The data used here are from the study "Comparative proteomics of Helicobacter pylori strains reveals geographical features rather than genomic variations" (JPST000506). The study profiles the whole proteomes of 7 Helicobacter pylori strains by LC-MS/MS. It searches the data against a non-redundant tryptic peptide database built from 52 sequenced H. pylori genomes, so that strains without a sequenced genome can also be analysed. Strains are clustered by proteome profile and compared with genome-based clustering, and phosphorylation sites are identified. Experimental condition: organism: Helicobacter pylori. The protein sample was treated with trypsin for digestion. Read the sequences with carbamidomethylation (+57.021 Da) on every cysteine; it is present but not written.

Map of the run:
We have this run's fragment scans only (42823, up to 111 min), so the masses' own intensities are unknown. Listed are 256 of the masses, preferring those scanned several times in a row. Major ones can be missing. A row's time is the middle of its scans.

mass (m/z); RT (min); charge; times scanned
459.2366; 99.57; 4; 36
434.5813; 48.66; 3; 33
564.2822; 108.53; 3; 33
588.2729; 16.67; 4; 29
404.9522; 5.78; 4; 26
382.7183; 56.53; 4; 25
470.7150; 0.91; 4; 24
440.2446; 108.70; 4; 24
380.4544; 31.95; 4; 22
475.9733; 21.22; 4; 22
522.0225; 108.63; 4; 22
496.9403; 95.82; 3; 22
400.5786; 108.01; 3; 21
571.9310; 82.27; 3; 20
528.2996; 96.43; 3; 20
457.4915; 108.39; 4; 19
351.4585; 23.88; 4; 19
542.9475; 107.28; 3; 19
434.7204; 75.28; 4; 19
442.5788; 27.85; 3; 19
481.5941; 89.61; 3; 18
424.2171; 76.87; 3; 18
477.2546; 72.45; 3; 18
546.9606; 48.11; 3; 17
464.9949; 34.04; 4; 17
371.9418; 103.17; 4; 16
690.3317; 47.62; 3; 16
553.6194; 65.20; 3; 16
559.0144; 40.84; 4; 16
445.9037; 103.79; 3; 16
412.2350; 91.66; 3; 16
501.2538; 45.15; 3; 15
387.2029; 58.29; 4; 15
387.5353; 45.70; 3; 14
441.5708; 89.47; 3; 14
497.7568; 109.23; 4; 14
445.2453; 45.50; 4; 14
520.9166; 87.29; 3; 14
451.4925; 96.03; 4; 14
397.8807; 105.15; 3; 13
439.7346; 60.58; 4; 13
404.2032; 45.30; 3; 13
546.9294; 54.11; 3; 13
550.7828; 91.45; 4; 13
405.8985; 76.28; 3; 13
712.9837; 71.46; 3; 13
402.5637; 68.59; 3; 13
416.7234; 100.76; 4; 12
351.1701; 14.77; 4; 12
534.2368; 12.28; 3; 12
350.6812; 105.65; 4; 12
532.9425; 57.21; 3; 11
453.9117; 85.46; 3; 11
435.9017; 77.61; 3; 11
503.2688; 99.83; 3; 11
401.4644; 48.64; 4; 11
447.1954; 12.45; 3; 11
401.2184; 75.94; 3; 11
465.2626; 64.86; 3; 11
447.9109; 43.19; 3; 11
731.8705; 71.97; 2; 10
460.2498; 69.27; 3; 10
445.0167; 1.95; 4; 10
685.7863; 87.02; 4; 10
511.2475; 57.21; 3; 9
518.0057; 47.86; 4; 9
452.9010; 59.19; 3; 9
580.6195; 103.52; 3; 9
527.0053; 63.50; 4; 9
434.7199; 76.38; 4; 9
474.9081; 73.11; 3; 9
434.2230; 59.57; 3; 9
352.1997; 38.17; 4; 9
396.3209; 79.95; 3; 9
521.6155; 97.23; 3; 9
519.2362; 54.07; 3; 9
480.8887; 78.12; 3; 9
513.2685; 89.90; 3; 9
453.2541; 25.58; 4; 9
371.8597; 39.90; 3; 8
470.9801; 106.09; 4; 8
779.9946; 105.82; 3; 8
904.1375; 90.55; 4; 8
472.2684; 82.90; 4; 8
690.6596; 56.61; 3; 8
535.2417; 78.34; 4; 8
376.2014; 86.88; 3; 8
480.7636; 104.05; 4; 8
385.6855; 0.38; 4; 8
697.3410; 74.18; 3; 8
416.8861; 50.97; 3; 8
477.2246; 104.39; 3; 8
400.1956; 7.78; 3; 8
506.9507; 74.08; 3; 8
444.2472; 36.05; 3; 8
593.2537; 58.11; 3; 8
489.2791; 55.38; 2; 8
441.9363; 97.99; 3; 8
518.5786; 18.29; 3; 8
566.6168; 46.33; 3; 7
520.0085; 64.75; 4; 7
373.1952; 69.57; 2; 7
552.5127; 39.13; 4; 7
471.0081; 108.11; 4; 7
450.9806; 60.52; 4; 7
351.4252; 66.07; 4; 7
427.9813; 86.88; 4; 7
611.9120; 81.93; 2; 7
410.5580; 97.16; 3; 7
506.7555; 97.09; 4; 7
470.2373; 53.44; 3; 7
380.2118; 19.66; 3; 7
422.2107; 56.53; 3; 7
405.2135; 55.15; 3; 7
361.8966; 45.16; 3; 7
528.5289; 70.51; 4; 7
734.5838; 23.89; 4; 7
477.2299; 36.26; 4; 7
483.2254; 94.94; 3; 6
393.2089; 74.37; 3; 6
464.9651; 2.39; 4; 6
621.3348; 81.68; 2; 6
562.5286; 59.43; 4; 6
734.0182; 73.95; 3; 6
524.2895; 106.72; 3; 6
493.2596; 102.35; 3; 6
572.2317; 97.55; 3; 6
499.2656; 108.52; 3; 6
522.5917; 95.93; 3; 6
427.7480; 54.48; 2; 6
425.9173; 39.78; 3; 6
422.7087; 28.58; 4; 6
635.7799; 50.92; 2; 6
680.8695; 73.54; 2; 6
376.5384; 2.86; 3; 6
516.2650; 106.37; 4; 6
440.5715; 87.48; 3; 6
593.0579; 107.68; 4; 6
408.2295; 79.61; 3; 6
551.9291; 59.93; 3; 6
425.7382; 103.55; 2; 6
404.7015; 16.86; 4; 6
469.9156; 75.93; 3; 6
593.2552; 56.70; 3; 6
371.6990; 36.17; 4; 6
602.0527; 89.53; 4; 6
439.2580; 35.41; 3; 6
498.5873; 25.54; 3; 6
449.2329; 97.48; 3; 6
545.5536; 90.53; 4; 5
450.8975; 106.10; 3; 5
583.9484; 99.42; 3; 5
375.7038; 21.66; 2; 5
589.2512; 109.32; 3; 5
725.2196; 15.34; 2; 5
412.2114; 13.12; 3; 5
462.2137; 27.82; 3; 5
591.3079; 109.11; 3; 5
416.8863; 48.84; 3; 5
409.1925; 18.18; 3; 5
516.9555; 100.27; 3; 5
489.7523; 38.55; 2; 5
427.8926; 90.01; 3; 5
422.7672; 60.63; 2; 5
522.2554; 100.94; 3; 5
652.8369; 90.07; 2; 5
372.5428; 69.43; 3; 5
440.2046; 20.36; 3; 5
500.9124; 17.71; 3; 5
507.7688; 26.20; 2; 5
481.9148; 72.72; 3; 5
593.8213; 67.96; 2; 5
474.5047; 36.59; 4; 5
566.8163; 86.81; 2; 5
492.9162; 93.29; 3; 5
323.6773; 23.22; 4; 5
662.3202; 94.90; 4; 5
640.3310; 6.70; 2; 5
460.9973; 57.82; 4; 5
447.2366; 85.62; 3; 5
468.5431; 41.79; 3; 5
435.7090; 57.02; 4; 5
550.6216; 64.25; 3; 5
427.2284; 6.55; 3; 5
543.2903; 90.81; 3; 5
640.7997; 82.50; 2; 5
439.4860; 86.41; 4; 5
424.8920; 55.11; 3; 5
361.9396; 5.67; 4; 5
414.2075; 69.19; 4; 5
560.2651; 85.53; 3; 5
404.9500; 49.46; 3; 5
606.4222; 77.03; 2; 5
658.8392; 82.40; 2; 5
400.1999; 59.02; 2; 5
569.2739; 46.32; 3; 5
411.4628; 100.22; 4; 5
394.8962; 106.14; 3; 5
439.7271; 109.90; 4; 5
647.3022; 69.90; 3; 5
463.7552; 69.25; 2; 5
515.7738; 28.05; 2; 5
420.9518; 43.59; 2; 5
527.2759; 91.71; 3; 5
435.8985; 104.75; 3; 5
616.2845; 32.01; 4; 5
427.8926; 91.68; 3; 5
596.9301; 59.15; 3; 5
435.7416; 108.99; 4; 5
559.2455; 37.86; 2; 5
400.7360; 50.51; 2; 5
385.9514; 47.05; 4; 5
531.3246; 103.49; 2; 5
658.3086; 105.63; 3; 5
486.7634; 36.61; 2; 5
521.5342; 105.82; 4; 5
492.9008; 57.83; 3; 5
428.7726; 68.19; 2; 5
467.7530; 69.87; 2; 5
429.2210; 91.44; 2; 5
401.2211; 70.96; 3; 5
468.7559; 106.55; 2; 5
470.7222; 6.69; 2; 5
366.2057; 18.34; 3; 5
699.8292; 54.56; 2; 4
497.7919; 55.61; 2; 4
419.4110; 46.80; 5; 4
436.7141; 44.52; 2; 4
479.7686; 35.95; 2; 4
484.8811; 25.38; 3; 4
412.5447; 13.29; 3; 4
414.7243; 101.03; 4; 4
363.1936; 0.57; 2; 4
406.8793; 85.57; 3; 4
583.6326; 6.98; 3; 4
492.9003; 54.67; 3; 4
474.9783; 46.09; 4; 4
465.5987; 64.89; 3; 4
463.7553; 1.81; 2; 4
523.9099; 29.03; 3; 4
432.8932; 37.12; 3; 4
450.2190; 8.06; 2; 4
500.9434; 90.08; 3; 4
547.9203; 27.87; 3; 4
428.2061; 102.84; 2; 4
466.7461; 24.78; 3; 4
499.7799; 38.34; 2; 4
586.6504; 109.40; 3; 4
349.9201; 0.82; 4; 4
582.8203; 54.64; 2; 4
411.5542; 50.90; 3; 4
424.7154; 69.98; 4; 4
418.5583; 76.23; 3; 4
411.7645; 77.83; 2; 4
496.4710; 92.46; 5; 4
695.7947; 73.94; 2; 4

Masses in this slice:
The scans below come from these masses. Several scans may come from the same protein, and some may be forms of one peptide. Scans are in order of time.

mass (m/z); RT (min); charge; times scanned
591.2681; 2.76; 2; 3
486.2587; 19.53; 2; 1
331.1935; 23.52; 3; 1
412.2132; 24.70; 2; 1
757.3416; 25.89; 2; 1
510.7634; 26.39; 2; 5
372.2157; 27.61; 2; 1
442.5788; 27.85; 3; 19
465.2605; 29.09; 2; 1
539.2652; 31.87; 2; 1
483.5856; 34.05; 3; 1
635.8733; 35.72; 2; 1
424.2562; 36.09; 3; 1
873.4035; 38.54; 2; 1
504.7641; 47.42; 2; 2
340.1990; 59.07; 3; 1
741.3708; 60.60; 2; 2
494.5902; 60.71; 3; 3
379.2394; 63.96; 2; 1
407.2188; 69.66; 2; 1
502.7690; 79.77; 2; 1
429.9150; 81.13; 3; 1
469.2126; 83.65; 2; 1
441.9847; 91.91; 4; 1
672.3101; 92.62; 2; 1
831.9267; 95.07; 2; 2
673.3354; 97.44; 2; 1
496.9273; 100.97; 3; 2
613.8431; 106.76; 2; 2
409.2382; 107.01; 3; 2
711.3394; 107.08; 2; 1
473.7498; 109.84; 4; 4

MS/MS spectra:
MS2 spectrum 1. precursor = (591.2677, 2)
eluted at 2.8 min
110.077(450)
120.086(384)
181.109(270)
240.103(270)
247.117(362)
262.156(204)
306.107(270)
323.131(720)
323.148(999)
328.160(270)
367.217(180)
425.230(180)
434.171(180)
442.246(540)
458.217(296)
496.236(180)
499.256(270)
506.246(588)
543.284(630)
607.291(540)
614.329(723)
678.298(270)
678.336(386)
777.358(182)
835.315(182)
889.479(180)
Rank 1: unknown

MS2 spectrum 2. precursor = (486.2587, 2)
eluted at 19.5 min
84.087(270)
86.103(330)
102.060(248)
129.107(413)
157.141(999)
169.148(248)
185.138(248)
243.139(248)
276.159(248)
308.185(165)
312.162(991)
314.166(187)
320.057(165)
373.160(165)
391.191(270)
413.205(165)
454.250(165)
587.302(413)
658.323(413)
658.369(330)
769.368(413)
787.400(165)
Rank 1: ALEAPVDEK, very high
From: a variant or close relative of RNA polymerase sigma factor RpoD (rpoD, Q9ZMY3)
Assignments: 157.141 -> a2+; 312.162 -> PVD internal; 587.302 -> y5+; 658.323 -> y6+; 769.368 -> y7-H2O+; 391.191 -> y3+; 276.159 -> y2+; 314.166 -> b3+; 373.160 -> y3-H2O+; 787.400 -> y7+

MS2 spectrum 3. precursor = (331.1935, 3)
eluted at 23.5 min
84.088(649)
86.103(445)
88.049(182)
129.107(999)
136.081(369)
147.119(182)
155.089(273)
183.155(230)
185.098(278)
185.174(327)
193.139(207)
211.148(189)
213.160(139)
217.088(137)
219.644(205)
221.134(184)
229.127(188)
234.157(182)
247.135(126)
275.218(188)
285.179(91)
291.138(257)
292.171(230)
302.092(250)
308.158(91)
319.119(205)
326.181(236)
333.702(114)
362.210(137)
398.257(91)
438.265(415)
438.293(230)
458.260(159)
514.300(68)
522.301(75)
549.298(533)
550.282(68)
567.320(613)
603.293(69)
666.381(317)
Rank 1: DPLVEYKK, very high
From: Protein translocase subunit SecA (secA, O25475)
Assignments: 129.107 -> y1-H2O+; 567.320 -> y4+; 549.298 -> y4-H2O+; 438.265 -> y3+; 136.081 -> Imm-Y; 666.381 -> y5+; 185.098 -> a2+; 326.181 -> b3+; 219.644 -> y3++; 275.218 -> y2+; 147.119 -> y1+; 333.702 -> y5++; 308.158 -> b3-H2O+; 550.282 -> y4-NH3+

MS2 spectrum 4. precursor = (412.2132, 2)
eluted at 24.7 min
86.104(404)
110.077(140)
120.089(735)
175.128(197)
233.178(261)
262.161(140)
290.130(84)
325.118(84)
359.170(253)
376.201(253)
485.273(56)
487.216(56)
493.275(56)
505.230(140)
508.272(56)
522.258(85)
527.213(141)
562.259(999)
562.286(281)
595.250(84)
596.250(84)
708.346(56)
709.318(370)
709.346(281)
Rank 1: LFGENSR isolated at M+1, very high
From: Multidrug transporter (BB406_02695, A0A083YGM0)
Assignments: 562.259 -> y5+; 709.318 -> y6+; 359.170 -> y3-NH3+; 376.201 -> y3+; 262.161 -> y2+; 505.230 -> y4+; 487.216 -> y4-H2O+

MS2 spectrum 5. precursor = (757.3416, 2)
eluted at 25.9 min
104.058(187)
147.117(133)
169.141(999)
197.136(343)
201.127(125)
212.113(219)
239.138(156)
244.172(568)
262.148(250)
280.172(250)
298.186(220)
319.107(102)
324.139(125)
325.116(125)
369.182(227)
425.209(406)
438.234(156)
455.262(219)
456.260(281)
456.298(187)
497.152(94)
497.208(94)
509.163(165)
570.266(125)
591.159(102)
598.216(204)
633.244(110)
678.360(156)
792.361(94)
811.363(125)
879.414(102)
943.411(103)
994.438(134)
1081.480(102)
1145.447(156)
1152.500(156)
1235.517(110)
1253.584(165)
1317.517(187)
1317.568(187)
Rank 1: PVTASDSNGM[+15.9949]IYDK, very high
From: NADP-specific glutamate dehydrogenase (gdhA, P55990)
Assignments: 169.141 -> a2+; 425.209 -> y3+; 197.136 -> b2+; 456.260 -> b5+; 262.148 -> y2+; 280.172 -> b3-H2O+; 298.186 -> b3+; 104.058 -> Imm-M; 1317.568 -> y12+; 438.234 -> b5-H2O+; 678.360 -> y6-CH4SO+; 147.117 -> y1+; 811.363 -> b9-H2O+; 1235.517 -> b12-NH3+

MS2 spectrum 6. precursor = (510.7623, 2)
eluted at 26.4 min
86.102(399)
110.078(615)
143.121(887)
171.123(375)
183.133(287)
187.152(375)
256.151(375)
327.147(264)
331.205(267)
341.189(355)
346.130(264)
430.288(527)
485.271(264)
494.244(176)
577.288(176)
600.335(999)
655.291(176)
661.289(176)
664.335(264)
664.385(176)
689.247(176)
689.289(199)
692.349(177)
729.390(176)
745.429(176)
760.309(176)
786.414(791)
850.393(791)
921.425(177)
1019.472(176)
Rank 1: GLGESM[+15.9949]VVGR, high
From: Aminodeoxychorismate/anthranilate synthase component II (B0X64_03995, A0A2A6WNI2)
Assignments: 143.121 -> a2+; 786.414 -> y8-CH4SO+; 850.393 -> y8+; 430.288 -> y4+; 331.205 -> y3+; 664.335 -> y6+; 729.390 -> y7-CH4SO+

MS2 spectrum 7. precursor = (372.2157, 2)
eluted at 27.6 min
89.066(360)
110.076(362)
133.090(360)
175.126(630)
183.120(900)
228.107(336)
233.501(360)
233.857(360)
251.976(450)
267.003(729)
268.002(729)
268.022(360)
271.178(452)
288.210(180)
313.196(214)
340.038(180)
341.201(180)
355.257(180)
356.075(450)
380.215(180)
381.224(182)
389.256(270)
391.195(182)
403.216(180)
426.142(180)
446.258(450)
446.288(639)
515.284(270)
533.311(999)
Rank 1: [-17.0265]-QVSGTLR, very high
From: ATP synthase subunit alpha (atpA, P55987)
Assignments: 533.311 -> y5+; 183.120 -> a2+; 175.126 -> y1+; 271.178 -> y2-NH3+; 446.258 -> y4+; 389.256 -> y3+; 515.284 -> y5-H2O+; 288.210 -> y2+

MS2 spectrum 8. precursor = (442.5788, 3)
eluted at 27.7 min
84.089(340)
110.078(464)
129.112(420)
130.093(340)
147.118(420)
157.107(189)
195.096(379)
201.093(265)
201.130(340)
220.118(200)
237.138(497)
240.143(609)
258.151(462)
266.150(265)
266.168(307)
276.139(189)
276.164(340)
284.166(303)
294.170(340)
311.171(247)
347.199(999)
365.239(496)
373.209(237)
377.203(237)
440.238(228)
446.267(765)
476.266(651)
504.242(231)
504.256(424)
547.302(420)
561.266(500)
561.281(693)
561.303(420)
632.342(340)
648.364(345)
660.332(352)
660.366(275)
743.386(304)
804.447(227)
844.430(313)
Rank 1: KFLGLGESEAFK, high
From: Aconitate hydratase B (acnB, Q9ZL64)
Assignments: 347.199 -> y3-H2O+; 446.267 -> b4+; 258.151 -> b2-H2O+; 276.164 -> b2+; 294.170 -> y2+; 373.209 -> b7++

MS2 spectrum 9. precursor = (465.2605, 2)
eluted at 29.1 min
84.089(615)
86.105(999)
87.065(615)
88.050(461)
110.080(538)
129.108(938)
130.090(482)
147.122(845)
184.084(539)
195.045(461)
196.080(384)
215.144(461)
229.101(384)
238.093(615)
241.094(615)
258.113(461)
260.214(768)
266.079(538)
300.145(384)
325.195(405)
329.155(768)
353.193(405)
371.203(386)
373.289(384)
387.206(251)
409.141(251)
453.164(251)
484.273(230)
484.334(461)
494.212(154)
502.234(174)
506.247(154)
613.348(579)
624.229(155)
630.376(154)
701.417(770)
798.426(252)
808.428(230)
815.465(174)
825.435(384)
Rank 1: NNAQELLK, very high
From: Adhesin-binding fucosylated histo-blood group antigen (babB, Q7WV91)
Assignments: 701.417 -> y6+; 613.348 -> y5-NH3+; 130.090 -> y1-NH3+; 229.101 -> b2+; 373.289 -> y3+; 798.426 -> y7-NH3+; 815.465 -> y7+; 630.376 -> y5+

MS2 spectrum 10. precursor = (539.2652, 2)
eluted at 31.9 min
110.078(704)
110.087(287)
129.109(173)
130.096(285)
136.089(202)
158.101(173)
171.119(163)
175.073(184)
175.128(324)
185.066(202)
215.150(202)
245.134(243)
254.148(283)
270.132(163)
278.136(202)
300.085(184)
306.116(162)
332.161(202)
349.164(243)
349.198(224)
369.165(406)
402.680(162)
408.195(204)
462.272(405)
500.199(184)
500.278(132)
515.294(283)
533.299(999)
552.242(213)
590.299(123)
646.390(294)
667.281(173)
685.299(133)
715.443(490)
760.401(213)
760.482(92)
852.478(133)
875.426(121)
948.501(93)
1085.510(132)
Rank 1: DSDNLALSSR, high
From: Pantothenate synthetase (panC, A0AAE7AMV5)
Assignments: 533.299 -> y5+; 462.272 -> y4+; 646.390 -> y6+; 515.294 -> y5-H2O+; 245.134 -> y2-NH3+; 332.161 -> y3-NH3+; 300.085 -> b3-H2O+; 175.073 -> a2+; 875.426 -> y8+

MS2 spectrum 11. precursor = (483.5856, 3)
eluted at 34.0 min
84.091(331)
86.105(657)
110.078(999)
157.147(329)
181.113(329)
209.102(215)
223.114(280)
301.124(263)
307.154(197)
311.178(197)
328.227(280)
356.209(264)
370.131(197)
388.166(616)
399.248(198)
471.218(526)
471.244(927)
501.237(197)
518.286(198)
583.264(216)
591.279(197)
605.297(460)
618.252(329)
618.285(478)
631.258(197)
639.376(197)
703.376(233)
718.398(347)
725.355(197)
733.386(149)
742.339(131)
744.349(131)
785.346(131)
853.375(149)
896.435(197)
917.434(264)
Rank 1: RAGADM[+15.9949]IISYHAK, very high
From: Delta-aminolevulinic acid dehydratase (hemB, P56074)
Assignments: 471.244 -> b5+; 388.166 -> SYH internal; 605.297 -> y5+; 718.398 -> y6+; 618.252 -> b6+; 356.209 -> b4+; 301.124 -> b6-NH3++; 518.286 -> y4+; 501.237 -> y4-NH3+

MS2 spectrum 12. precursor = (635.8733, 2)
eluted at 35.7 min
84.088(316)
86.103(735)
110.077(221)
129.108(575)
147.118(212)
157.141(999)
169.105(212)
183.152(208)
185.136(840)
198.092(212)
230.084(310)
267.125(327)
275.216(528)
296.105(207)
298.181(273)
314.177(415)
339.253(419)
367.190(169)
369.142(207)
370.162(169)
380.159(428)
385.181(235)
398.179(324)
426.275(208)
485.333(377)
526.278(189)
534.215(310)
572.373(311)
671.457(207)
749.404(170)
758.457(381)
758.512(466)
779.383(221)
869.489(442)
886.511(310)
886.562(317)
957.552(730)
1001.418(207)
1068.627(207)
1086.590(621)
Rank 1: AIEAQSVSPLKK, very high
From: Outer membrane protein (BB432_00130, A0AAX0RKH7)
Assignments: 185.136 -> b2+; 957.552 -> y9+; 1086.590 -> y10+; 275.216 -> y2+; 869.489 -> y8-NH3+; 314.177 -> b3+; 758.457 -> y7+; 485.333 -> y4+; 572.373 -> y5+; 886.511 -> y8+; 147.118 -> y1+; 426.275 -> SPLK internal; 671.457 -> y6+; 1068.627 -> y10-H2O+; 367.190 -> b4-H2O+

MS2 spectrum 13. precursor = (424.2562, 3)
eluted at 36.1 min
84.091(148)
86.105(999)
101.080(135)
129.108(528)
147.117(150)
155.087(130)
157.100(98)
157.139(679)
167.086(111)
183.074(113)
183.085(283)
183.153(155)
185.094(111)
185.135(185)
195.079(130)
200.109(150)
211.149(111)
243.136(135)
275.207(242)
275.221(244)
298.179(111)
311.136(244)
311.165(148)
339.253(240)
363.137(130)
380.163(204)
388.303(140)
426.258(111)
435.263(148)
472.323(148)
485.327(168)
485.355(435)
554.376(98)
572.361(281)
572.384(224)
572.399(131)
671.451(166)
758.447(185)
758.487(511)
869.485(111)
The same neutral mass as scan 12, at another charge and at about the same time. The peaks in common include that scan's b2+, y1+, y2+, y5+ and y6+.
Rank 1: AIEAQSVSPLKK, very high
From: Outer membrane protein (BB432_00130, A0AAX0RKH7)
Assignments: 157.139 -> a2+; 758.487 -> y7+; 485.355 -> y4+; 275.207 -> y2+; 572.384 -> y5+; 185.135 -> b2+; 671.451 -> y6+; 147.117 -> y1+; 435.263 -> y8-NH3++; 388.303 -> y3+; 298.179 -> SPL internal; 869.485 -> y8-NH3+; 554.376 -> y5-H2O+

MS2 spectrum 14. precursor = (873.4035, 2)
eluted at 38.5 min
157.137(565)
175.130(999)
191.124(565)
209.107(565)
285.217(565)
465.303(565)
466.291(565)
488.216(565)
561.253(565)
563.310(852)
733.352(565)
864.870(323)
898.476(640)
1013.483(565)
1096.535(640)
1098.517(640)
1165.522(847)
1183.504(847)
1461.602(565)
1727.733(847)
Rank 1: RKYDEAYSLNSEDR, low
From: Sodium:calcium antiporter (AM496_07230, A0ABD4B457), if the peptide is right
Assignments: 563.310 -> b4+; 1165.522 -> y10-H2O+; 1183.504 -> y10+; 488.216 -> y4-H2O+; 733.352 -> y6+; 1013.483 -> b8+; 1461.602 -> y12+; 864.870 -> precursor-NH3++

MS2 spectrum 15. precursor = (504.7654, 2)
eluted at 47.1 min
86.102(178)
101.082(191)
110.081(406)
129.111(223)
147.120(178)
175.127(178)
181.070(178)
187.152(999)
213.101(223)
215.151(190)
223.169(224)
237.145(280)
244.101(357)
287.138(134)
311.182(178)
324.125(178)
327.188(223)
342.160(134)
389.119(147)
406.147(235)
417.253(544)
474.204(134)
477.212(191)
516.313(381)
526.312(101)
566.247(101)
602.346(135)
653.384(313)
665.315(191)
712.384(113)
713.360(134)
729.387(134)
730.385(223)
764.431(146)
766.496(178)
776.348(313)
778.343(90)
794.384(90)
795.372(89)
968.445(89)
Rank 1: no confident match

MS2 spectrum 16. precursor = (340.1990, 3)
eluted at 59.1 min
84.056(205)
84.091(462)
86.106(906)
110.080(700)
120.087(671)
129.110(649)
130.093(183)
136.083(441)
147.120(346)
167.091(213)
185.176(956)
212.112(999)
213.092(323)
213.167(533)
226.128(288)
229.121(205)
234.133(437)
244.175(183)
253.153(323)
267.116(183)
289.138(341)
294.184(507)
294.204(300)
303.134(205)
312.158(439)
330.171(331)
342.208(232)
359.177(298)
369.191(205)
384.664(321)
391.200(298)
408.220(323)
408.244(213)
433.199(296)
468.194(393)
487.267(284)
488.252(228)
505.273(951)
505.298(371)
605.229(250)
Rank 1: IVETAPNFK, very high
From: Elongation factor P (efp, P56004)
Assignments: 505.273 -> y4+; 213.167 -> b2+; 294.184 -> y2+; 330.171 -> y6-H2O++; 253.153 -> y4++; 408.220 -> y3+; 359.177 -> PNF internal; 391.200 -> y3-NH3+; 487.267 -> y4-H2O+; 342.208 -> b3+; 488.252 -> y4-NH3+

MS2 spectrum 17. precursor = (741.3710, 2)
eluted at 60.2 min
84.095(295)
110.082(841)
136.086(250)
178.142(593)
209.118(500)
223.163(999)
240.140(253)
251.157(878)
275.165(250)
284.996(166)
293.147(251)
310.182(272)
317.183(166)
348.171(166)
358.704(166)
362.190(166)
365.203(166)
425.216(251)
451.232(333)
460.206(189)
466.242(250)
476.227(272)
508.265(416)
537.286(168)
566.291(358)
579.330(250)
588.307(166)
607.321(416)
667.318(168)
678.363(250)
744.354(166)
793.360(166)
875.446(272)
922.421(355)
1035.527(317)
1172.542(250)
Rank 1: HIEQVHALEDYK, very high
From: a variant or close relative of Dihydroorotate dehydrogenase (quinone) (pyrD, O25655)
Assignments: 223.163 -> a2+; 251.157 -> b2+; 508.265 -> b4+; 607.321 -> b5+; 310.182 -> y2+; 875.446 -> y7+; 293.147 -> y2-NH3+; 425.216 -> y3+; 579.330 -> a5+; 1172.542 -> b10+; 667.318 -> y5+; 362.190 -> b3-H2O+; 365.203 -> QVH internal; 744.354 -> b6+

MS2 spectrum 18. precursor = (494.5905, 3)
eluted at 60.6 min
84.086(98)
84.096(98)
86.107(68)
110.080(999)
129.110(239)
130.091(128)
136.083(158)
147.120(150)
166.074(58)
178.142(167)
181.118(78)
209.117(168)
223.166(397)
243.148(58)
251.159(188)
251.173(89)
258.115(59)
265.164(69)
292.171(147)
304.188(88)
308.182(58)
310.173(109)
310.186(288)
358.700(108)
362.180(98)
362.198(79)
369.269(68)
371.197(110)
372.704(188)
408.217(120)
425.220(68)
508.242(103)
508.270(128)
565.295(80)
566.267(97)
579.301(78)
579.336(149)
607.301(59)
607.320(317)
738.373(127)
The same neutral mass as scan 17, in a different charge state and at about the same time. The peaks in common include scan 17's b2+, b5+ and y3+.
Rank 1: HIEQVHALEDYK, very high
From: a variant or close relative of Dihydroorotate dehydrogenase (quinone) (pyrD, O25655)
Assignments: 223.166 -> a2+; 607.320 -> b5+; 251.159 -> b2+; 372.704 -> b6++; 147.120 -> y1+; 579.336 -> a5+; 292.171 -> y2-H2O+; 130.091 -> y1-NH3+; 738.373 -> y6+; 408.217 -> b7++; 371.197 -> IEQ internal; 310.173 -> y2+; 508.242 -> b4+; 362.180 -> b3-H2O+; 425.220 -> y3+; 607.301 -> y10-H2O++

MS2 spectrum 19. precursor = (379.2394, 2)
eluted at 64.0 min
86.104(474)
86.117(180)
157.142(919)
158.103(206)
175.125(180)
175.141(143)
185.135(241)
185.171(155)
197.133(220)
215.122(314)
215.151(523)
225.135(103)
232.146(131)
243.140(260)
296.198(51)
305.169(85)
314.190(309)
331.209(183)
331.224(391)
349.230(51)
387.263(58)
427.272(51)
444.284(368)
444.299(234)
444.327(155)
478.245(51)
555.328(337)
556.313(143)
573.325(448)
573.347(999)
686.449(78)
Rank 1: ALELVGR, very high
From: Glycine--tRNA ligase beta subunit (glyS, A0ABD6QZ72)
Assignments: 157.142 -> a2+; 573.325 -> y5+; 555.328 -> y5-H2O+; 215.122 -> y2-NH3+; 314.190 -> y3-NH3+; 185.135 -> b2+; 444.299 -> y4+; 331.209 -> y3+; 175.125 -> y1+; 556.313 -> y5-NH3+; 232.146 -> y2+; 686.449 -> y6+; 427.272 -> b4+

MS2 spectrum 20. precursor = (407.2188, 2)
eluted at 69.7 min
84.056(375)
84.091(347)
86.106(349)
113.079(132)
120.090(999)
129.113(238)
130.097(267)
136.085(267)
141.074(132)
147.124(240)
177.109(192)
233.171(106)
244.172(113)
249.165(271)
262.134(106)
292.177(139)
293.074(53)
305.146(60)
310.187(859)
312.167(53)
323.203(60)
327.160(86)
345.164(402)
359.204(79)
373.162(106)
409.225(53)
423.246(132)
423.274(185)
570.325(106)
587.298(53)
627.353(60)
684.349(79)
Rank 1: EGGFLYK, very high
From: NADH-quinone oxidoreductase subunit L (B0X56_06310, A0ABD6QVS0)
Assignments: 310.187 -> y2+; 423.274 -> y3+; 373.162 -> b4-H2O+; 570.325 -> y4+; 684.349 -> y6+; 627.353 -> y5+

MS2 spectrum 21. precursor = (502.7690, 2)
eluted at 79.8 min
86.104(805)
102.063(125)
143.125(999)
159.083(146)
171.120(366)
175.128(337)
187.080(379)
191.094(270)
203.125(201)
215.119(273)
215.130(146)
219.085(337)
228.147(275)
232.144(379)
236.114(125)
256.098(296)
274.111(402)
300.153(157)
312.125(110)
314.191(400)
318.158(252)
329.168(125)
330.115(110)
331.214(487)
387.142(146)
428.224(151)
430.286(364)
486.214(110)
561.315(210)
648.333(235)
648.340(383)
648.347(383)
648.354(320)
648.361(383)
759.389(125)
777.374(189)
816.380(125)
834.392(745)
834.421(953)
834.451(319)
Against scan 6, this peptide measures about 15.99 Da lighter. The peaks in common include that scan's y3+ and y4+. Shifted by that mass: that scan's y6+ to 648.347, y8+ to 834.421.
Rank 1: GLGESMVVGR, very high
From: Aminodeoxychorismate/anthranilate synthase component II (B0X64_03995, A0A2A6WNI2)
Assignments: 834.421 -> y8+; 331.214 -> y3+; 274.111 -> GES internal; 314.191 -> y3-NH3+; 648.347 -> y6+; 232.144 -> y2+; 171.120 -> b2+; 430.286 -> y4+; 256.098 -> GES-H2O internal; 215.119 -> y2-NH3+; 561.315 -> y5+; 777.374 -> y7+; 300.153 -> LGE internal; 759.389 -> y7-H2O+; 816.380 -> y8-H2O+

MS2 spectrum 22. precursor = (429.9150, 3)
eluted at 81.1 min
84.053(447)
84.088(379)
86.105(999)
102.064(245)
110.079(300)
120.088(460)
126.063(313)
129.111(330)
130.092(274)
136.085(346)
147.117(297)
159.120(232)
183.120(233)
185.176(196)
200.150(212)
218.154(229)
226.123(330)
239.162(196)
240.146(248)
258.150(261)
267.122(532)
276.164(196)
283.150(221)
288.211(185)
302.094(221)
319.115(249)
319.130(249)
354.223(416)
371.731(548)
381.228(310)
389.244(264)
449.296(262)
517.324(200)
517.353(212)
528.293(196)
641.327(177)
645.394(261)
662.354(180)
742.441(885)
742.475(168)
Rank 1: KEKLFDHELK isolated at M+1, moderate; alternatively SLQEIKEAIEK, very low
Another sequence also explains some of the peaks.
From: Uncharacterized protein (HGK51_01065, A0A2R4LDU5), if the peptide is right
Assignments for the first candidate: 381.228 -> b6++; 147.117 -> y1+; 130.092 -> y1-NH3+; 389.244 -> y3+; 258.150 -> b2+; 240.146 -> b2-H2O+; 641.327 -> y5+

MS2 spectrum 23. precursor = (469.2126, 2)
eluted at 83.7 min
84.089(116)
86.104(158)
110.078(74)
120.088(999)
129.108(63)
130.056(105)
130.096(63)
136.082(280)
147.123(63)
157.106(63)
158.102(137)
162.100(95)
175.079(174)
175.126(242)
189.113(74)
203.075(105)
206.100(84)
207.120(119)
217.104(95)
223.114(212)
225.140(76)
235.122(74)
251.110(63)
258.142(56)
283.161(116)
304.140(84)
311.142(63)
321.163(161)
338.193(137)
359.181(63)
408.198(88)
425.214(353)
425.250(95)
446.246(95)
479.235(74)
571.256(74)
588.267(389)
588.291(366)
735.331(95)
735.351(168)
Rank 1: DSFYSYR, very high
From: Dentin sialophosphopreproprotein (C2R72_03360, A0A2T6VMQ7)
Assignments: 588.267 -> y4+; 425.214 -> y3+; 735.351 -> y5+; 321.163 -> y2-NH3+; 338.193 -> y2+; 408.198 -> y3-NH3+; 571.256 -> y4-NH3+; 157.106 -> y1-H2O+; 359.181 -> y5-H2O++

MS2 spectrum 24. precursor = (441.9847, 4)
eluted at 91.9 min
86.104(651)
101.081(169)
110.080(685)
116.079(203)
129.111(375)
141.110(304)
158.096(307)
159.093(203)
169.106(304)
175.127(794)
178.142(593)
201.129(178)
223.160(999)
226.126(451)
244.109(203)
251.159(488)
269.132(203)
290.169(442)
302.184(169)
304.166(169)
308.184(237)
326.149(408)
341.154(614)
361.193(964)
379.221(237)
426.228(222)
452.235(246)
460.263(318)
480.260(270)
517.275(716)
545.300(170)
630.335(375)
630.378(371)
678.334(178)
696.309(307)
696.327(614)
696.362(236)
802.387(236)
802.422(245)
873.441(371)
Rank 1: HIGATTDVPAGDIGVGER, very high
From: NADP-specific glutamate dehydrogenase (gdhA, P55990)
Assignments: 223.160 -> a2+; 361.193 -> y3+; 175.127 -> y1+; 517.275 -> y5+; 341.154 -> PAGD internal; 696.327 -> b7+; 251.159 -> b2+; 226.126 -> PAG internal; 290.169 -> b3-H2O+; 630.378 -> y6+; 873.441 -> y9+; 460.263 -> y4+; 158.096 -> y1-NH3+; 480.260 -> b5+; 802.422 -> y8+; 308.184 -> b3+; 379.221 -> b4+; 678.334 -> b7-H2O+; 304.166 -> y2+

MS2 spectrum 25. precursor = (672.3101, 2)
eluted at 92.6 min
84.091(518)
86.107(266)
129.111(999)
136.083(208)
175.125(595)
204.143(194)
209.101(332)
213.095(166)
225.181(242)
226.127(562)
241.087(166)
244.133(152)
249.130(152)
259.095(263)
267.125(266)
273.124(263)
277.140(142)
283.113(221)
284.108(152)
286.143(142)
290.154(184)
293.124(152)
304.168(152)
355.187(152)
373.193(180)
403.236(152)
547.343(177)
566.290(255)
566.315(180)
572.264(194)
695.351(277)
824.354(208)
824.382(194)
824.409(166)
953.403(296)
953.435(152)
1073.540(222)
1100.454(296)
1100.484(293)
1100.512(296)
Rank 1: DKFEEEYIDR, very high
From: Outer membrane beta-barrel protein (HGK51_02000, A0ABD7CB85)
Assignments: 175.125 -> y1+; 226.127 -> b2-H2O+; 1100.484 -> y8+; 695.351 -> y5+; 273.124 -> y2-NH3+; 566.290 -> y4+; 824.382 -> y6+; 290.154 -> y2+; 373.193 -> b3-H2O+; 244.133 -> b2+; 403.236 -> y3+; 953.435 -> y7+

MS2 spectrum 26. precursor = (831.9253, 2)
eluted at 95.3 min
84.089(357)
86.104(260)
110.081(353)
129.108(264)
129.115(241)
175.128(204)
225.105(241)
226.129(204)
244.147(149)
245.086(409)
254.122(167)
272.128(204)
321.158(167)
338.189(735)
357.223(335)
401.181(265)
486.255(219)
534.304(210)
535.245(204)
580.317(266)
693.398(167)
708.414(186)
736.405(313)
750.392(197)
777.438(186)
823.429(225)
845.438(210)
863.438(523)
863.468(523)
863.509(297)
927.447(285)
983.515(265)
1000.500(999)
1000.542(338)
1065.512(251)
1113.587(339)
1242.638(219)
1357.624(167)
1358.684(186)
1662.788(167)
Rank 1: LKDEIHSM[+15.9949]IIEYR, very high
From: DUF465 domain-containing protein (AA973_05620, A0A024C2Q9)
Assignments: 338.189 -> y2+; 863.468 -> y7-CH4SO+; 1000.542 -> y8-CH4SO+; 357.223 -> b3+; 736.405 -> b6+; 927.447 -> y7+; 580.317 -> y4+; 1065.512 -> b9-H2O+; 129.115 -> Imm-R; 823.429 -> b7+; 486.255 -> b4+; 708.414 -> a6+; 321.158 -> y2-NH3+; 693.398 -> y5+

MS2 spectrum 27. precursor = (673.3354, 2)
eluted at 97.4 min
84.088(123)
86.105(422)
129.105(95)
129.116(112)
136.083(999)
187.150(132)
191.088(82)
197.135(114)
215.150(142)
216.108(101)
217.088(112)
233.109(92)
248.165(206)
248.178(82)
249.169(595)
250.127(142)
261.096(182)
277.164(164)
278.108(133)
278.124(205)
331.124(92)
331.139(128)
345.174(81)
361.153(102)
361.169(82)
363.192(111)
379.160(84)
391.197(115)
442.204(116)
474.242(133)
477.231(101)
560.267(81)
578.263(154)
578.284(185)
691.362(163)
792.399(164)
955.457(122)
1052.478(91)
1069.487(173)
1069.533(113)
Rank 1: LYNYTLTNDTK, very high
From: a variant or close relative of Ribosomal protein uS12 methylthiotransferase RimO (rimO, A0A4Y4WVT5)
Assignments: 249.169 -> a2+; 248.165 -> y2+; 578.284 -> y5+; 277.164 -> b2+; 792.399 -> y7+; 691.362 -> y6+; 955.457 -> y8+; 391.197 -> b3+; 1069.533 -> y9+; 363.192 -> y3+; 361.153 -> NYT-H2O internal; 477.231 -> y4+; 129.105 -> y1-H2O+; 331.124 -> TND internal; 1052.478 -> y9-NH3+; 379.160 -> NYT internal; 560.267 -> y5-H2O+; 345.174 -> y3-H2O+

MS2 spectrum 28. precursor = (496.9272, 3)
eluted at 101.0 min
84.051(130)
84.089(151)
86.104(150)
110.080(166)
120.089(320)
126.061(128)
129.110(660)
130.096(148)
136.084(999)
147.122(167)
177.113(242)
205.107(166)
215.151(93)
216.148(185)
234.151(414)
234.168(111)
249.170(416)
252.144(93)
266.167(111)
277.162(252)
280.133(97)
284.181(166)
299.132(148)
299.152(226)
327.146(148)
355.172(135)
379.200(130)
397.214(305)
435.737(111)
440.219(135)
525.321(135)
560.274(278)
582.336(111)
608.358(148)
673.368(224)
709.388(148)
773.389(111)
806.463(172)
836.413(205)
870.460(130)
Rank 1: ESVGFVPTM[+15.9949]GALHK, high
From: Pantothenate synthetase (panC, A0AAE7AMV5)
Assignments: 806.463 -> y8-CH4SO+; 284.181 -> y2+; 608.358 -> y6-CH4SO+; 355.172 -> b4-H2O+; 525.321 -> y5+; 870.460 -> y8+; 266.167 -> y2-H2O+; 435.737 -> y8++; 773.389 -> y7+

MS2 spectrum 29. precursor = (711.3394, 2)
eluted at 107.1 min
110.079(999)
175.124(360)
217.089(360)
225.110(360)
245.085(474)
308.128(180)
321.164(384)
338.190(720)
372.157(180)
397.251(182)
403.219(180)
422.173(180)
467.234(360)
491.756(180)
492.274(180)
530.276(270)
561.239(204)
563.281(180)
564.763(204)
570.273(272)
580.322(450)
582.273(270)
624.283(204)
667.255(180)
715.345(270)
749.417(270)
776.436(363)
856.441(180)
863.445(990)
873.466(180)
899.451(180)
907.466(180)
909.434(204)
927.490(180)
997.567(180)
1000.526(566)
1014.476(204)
Relative to scan 26, the neutral mass is about 241.17 Da lighter. Recurring here: scan 26's y2+ and y4+. Moved by the same mass: that scan's b4+ to 245.085 (b2+ here).
Rank 1: DEIHSM[+15.9949]IIEYR, very high
From: DUF465 domain-containing protein (AA973_05620, A0A024C2Q9)
Assignments: 338.190 -> y2+; 245.085 -> b2+; 580.322 -> y4+; 321.164 -> y2-NH3+; 175.124 -> y1+; 217.089 -> a2+; 467.234 -> y3+; 582.273 -> b5+; 624.283 -> b10++; 563.281 -> y4-NH3+; 927.490 -> y7+

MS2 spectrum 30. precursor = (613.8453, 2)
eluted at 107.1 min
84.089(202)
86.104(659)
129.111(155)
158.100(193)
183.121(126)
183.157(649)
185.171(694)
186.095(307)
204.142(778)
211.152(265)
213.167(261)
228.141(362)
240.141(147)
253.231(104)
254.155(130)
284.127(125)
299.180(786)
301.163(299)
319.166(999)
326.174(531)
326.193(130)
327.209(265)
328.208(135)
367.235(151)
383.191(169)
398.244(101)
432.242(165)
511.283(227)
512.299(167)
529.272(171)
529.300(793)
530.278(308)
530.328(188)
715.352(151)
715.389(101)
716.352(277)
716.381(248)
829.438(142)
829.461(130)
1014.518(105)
Rank 1: not identified

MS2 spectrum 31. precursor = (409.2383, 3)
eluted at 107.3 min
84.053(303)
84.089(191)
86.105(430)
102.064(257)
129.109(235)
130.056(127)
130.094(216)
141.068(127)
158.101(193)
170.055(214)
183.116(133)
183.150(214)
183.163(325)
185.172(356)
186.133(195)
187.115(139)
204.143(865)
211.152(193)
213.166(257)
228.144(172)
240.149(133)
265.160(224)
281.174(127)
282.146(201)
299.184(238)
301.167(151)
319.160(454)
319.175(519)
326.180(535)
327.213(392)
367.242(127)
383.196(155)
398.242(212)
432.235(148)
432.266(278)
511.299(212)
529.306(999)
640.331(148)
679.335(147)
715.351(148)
Rank 1: VLNALGEPIDGK, very high
From: ATP synthase subunit alpha (atpA, P55987)
Assignments: 529.306 -> y5+; 204.143 -> y2+; 326.180 -> PID internal; 319.160 -> y3+; 327.213 -> b3+; 185.172 -> a2+; 213.166 -> b2+; 265.160 -> y5++; 398.242 -> b4+; 511.299 -> y5-H2O+; 383.196 -> PIDG internal; 432.235 -> y4+; 640.331 -> y6-H2O+; 715.351 -> y7+; 187.115 -> y2-NH3+

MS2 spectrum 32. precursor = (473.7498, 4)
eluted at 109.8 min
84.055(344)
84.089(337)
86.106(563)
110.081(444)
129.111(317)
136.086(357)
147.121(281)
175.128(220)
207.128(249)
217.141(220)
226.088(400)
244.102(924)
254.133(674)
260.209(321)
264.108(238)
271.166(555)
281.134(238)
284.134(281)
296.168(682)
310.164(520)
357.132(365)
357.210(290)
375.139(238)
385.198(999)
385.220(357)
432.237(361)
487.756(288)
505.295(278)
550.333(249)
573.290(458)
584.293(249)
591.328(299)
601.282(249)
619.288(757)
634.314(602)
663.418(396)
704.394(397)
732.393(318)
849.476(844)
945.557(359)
Rank 1: NRNPHLNQNGIENMLK, high
From: a variant or close relative of Agmatine/peptidylarginine deiminase (HG562_00245, A0AAE7P5M7)
Assignments: 385.198 -> b3+; 619.288 -> b5+; 254.133 -> b2-NH3+; 634.314 -> y5+; 310.164 -> b5++; 573.290 -> b10++; 704.394 -> a6+; 357.132 -> ENM-H2O internal; 136.086 -> b2++; 260.209 -> y2+; 732.393 -> b6+; 357.210 -> a3+; 487.756 -> b8++; 505.295 -> y4+; 601.282 -> b5-H2O+; 375.139 -> ENM internal

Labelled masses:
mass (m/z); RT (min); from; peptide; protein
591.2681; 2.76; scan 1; unknown; -
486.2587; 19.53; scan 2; ALEAPVDEK; a variant or close relative of rpoD
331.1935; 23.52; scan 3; DPLVEYKK; secA
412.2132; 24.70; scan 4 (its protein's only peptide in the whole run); LFGENSR isolated at M+1; Multidrug transporter (A0A083YGM0) (rests on one peptide)
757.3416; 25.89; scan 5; PVTASDSNGM[+15.9949]IYDK; gdhA
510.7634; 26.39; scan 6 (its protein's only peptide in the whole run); GLGESM[+15.9949]VVGR; Aminodeoxychorismate/anthranilate synthase component II (A0A2A6WNI2) (rests on one peptide)
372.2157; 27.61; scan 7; [-17.0265]-QVSGTLR; atpA
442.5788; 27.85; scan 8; KFLGLGESEAFK; acnB
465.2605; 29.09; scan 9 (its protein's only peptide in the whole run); NNAQELLK; babB (rests on one peptide)
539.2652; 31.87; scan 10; DSDNLALSSR; panC
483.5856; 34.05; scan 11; RAGADM[+15.9949]IISYHAK; hemB
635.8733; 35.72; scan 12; AIEAQSVSPLKK; Outer membrane protein (A0AAX0RKH7)
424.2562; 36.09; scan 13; AIEAQSVSPLKK; Outer membrane protein (A0AAX0RKH7)
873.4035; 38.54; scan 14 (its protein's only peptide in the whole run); RKYDEAYSLNSEDR (uncertain); Sodium:calcium antiporter (A0ABD4B457), if the peptide is right (rests on one peptide)
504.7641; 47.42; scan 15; unknown; -
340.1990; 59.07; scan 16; IVETAPNFK; efp
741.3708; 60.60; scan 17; HIEQVHALEDYK; a variant or close relative of pyrD
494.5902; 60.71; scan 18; HIEQVHALEDYK; a variant or close relative of pyrD
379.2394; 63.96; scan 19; ALELVGR; glyS
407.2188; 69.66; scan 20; EGGFLYK; NADH-quinone oxidoreductase subunit L (A0ABD6QVS0)
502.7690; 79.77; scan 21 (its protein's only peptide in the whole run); GLGESMVVGR; Aminodeoxychorismate/anthranilate synthase component II (A0A2A6WNI2) (rests on one peptide)
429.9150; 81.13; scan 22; KEKLFDHELK isolated at M+1 (uncertain); Uncharacterized protein (A0A2R4LDU5), if the peptide is right
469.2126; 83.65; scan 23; DSFYSYR; Dentin sialophosphopreproprotein (A0A2T6VMQ7)
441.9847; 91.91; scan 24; HIGATTDVPAGDIGVGER; gdhA
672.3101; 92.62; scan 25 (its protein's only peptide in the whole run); DKFEEEYIDR; Outer membrane beta-barrel protein (A0ABD7CB85) (rests on one peptide)
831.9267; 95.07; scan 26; LKDEIHSM[+15.9949]IIEYR; DUF465 domain-containing protein (A0A024C2Q9)
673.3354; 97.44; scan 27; LYNYTLTNDTK; a variant or close relative of rimO
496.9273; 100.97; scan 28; ESVGFVPTM[+15.9949]GALHK; panC
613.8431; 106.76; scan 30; unknown; -
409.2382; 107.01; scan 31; VLNALGEPIDGK; atpA
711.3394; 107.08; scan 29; DEIHSM[+15.9949]IIEYR; DUF465 domain-containing protein (A0A024C2Q9)
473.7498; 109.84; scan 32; NRNPHLNQNGIENMLK; a variant or close relative of Agmatine/peptidylarginine deiminase (A0AAE7P5M7)

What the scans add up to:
- Scans 5 and 24: 2 peptides of NADP-specific glutamate dehydrogenase (gdhA, P55990). These scans cover residues 153-170 and 254-267 of its 448 residues.
- Scans 7 and 31: 2 peptides of ATP synthase subunit alpha (atpA, P55987). These scans cover residues 108-119 and 378-384 of its 503 residues.
- Scans 10 and 28: 2 peptides of Pantothenate synthetase (panC, A0AAE7AMV5). These scans cover residues 19-32 and 178-187 of its 276 residues.
- Scans 26 and 29: 2 peptides of DUF465 domain-containing protein (AA973_05620, A0A024C2Q9). These scans cover residues 56-68 of its 76 residues.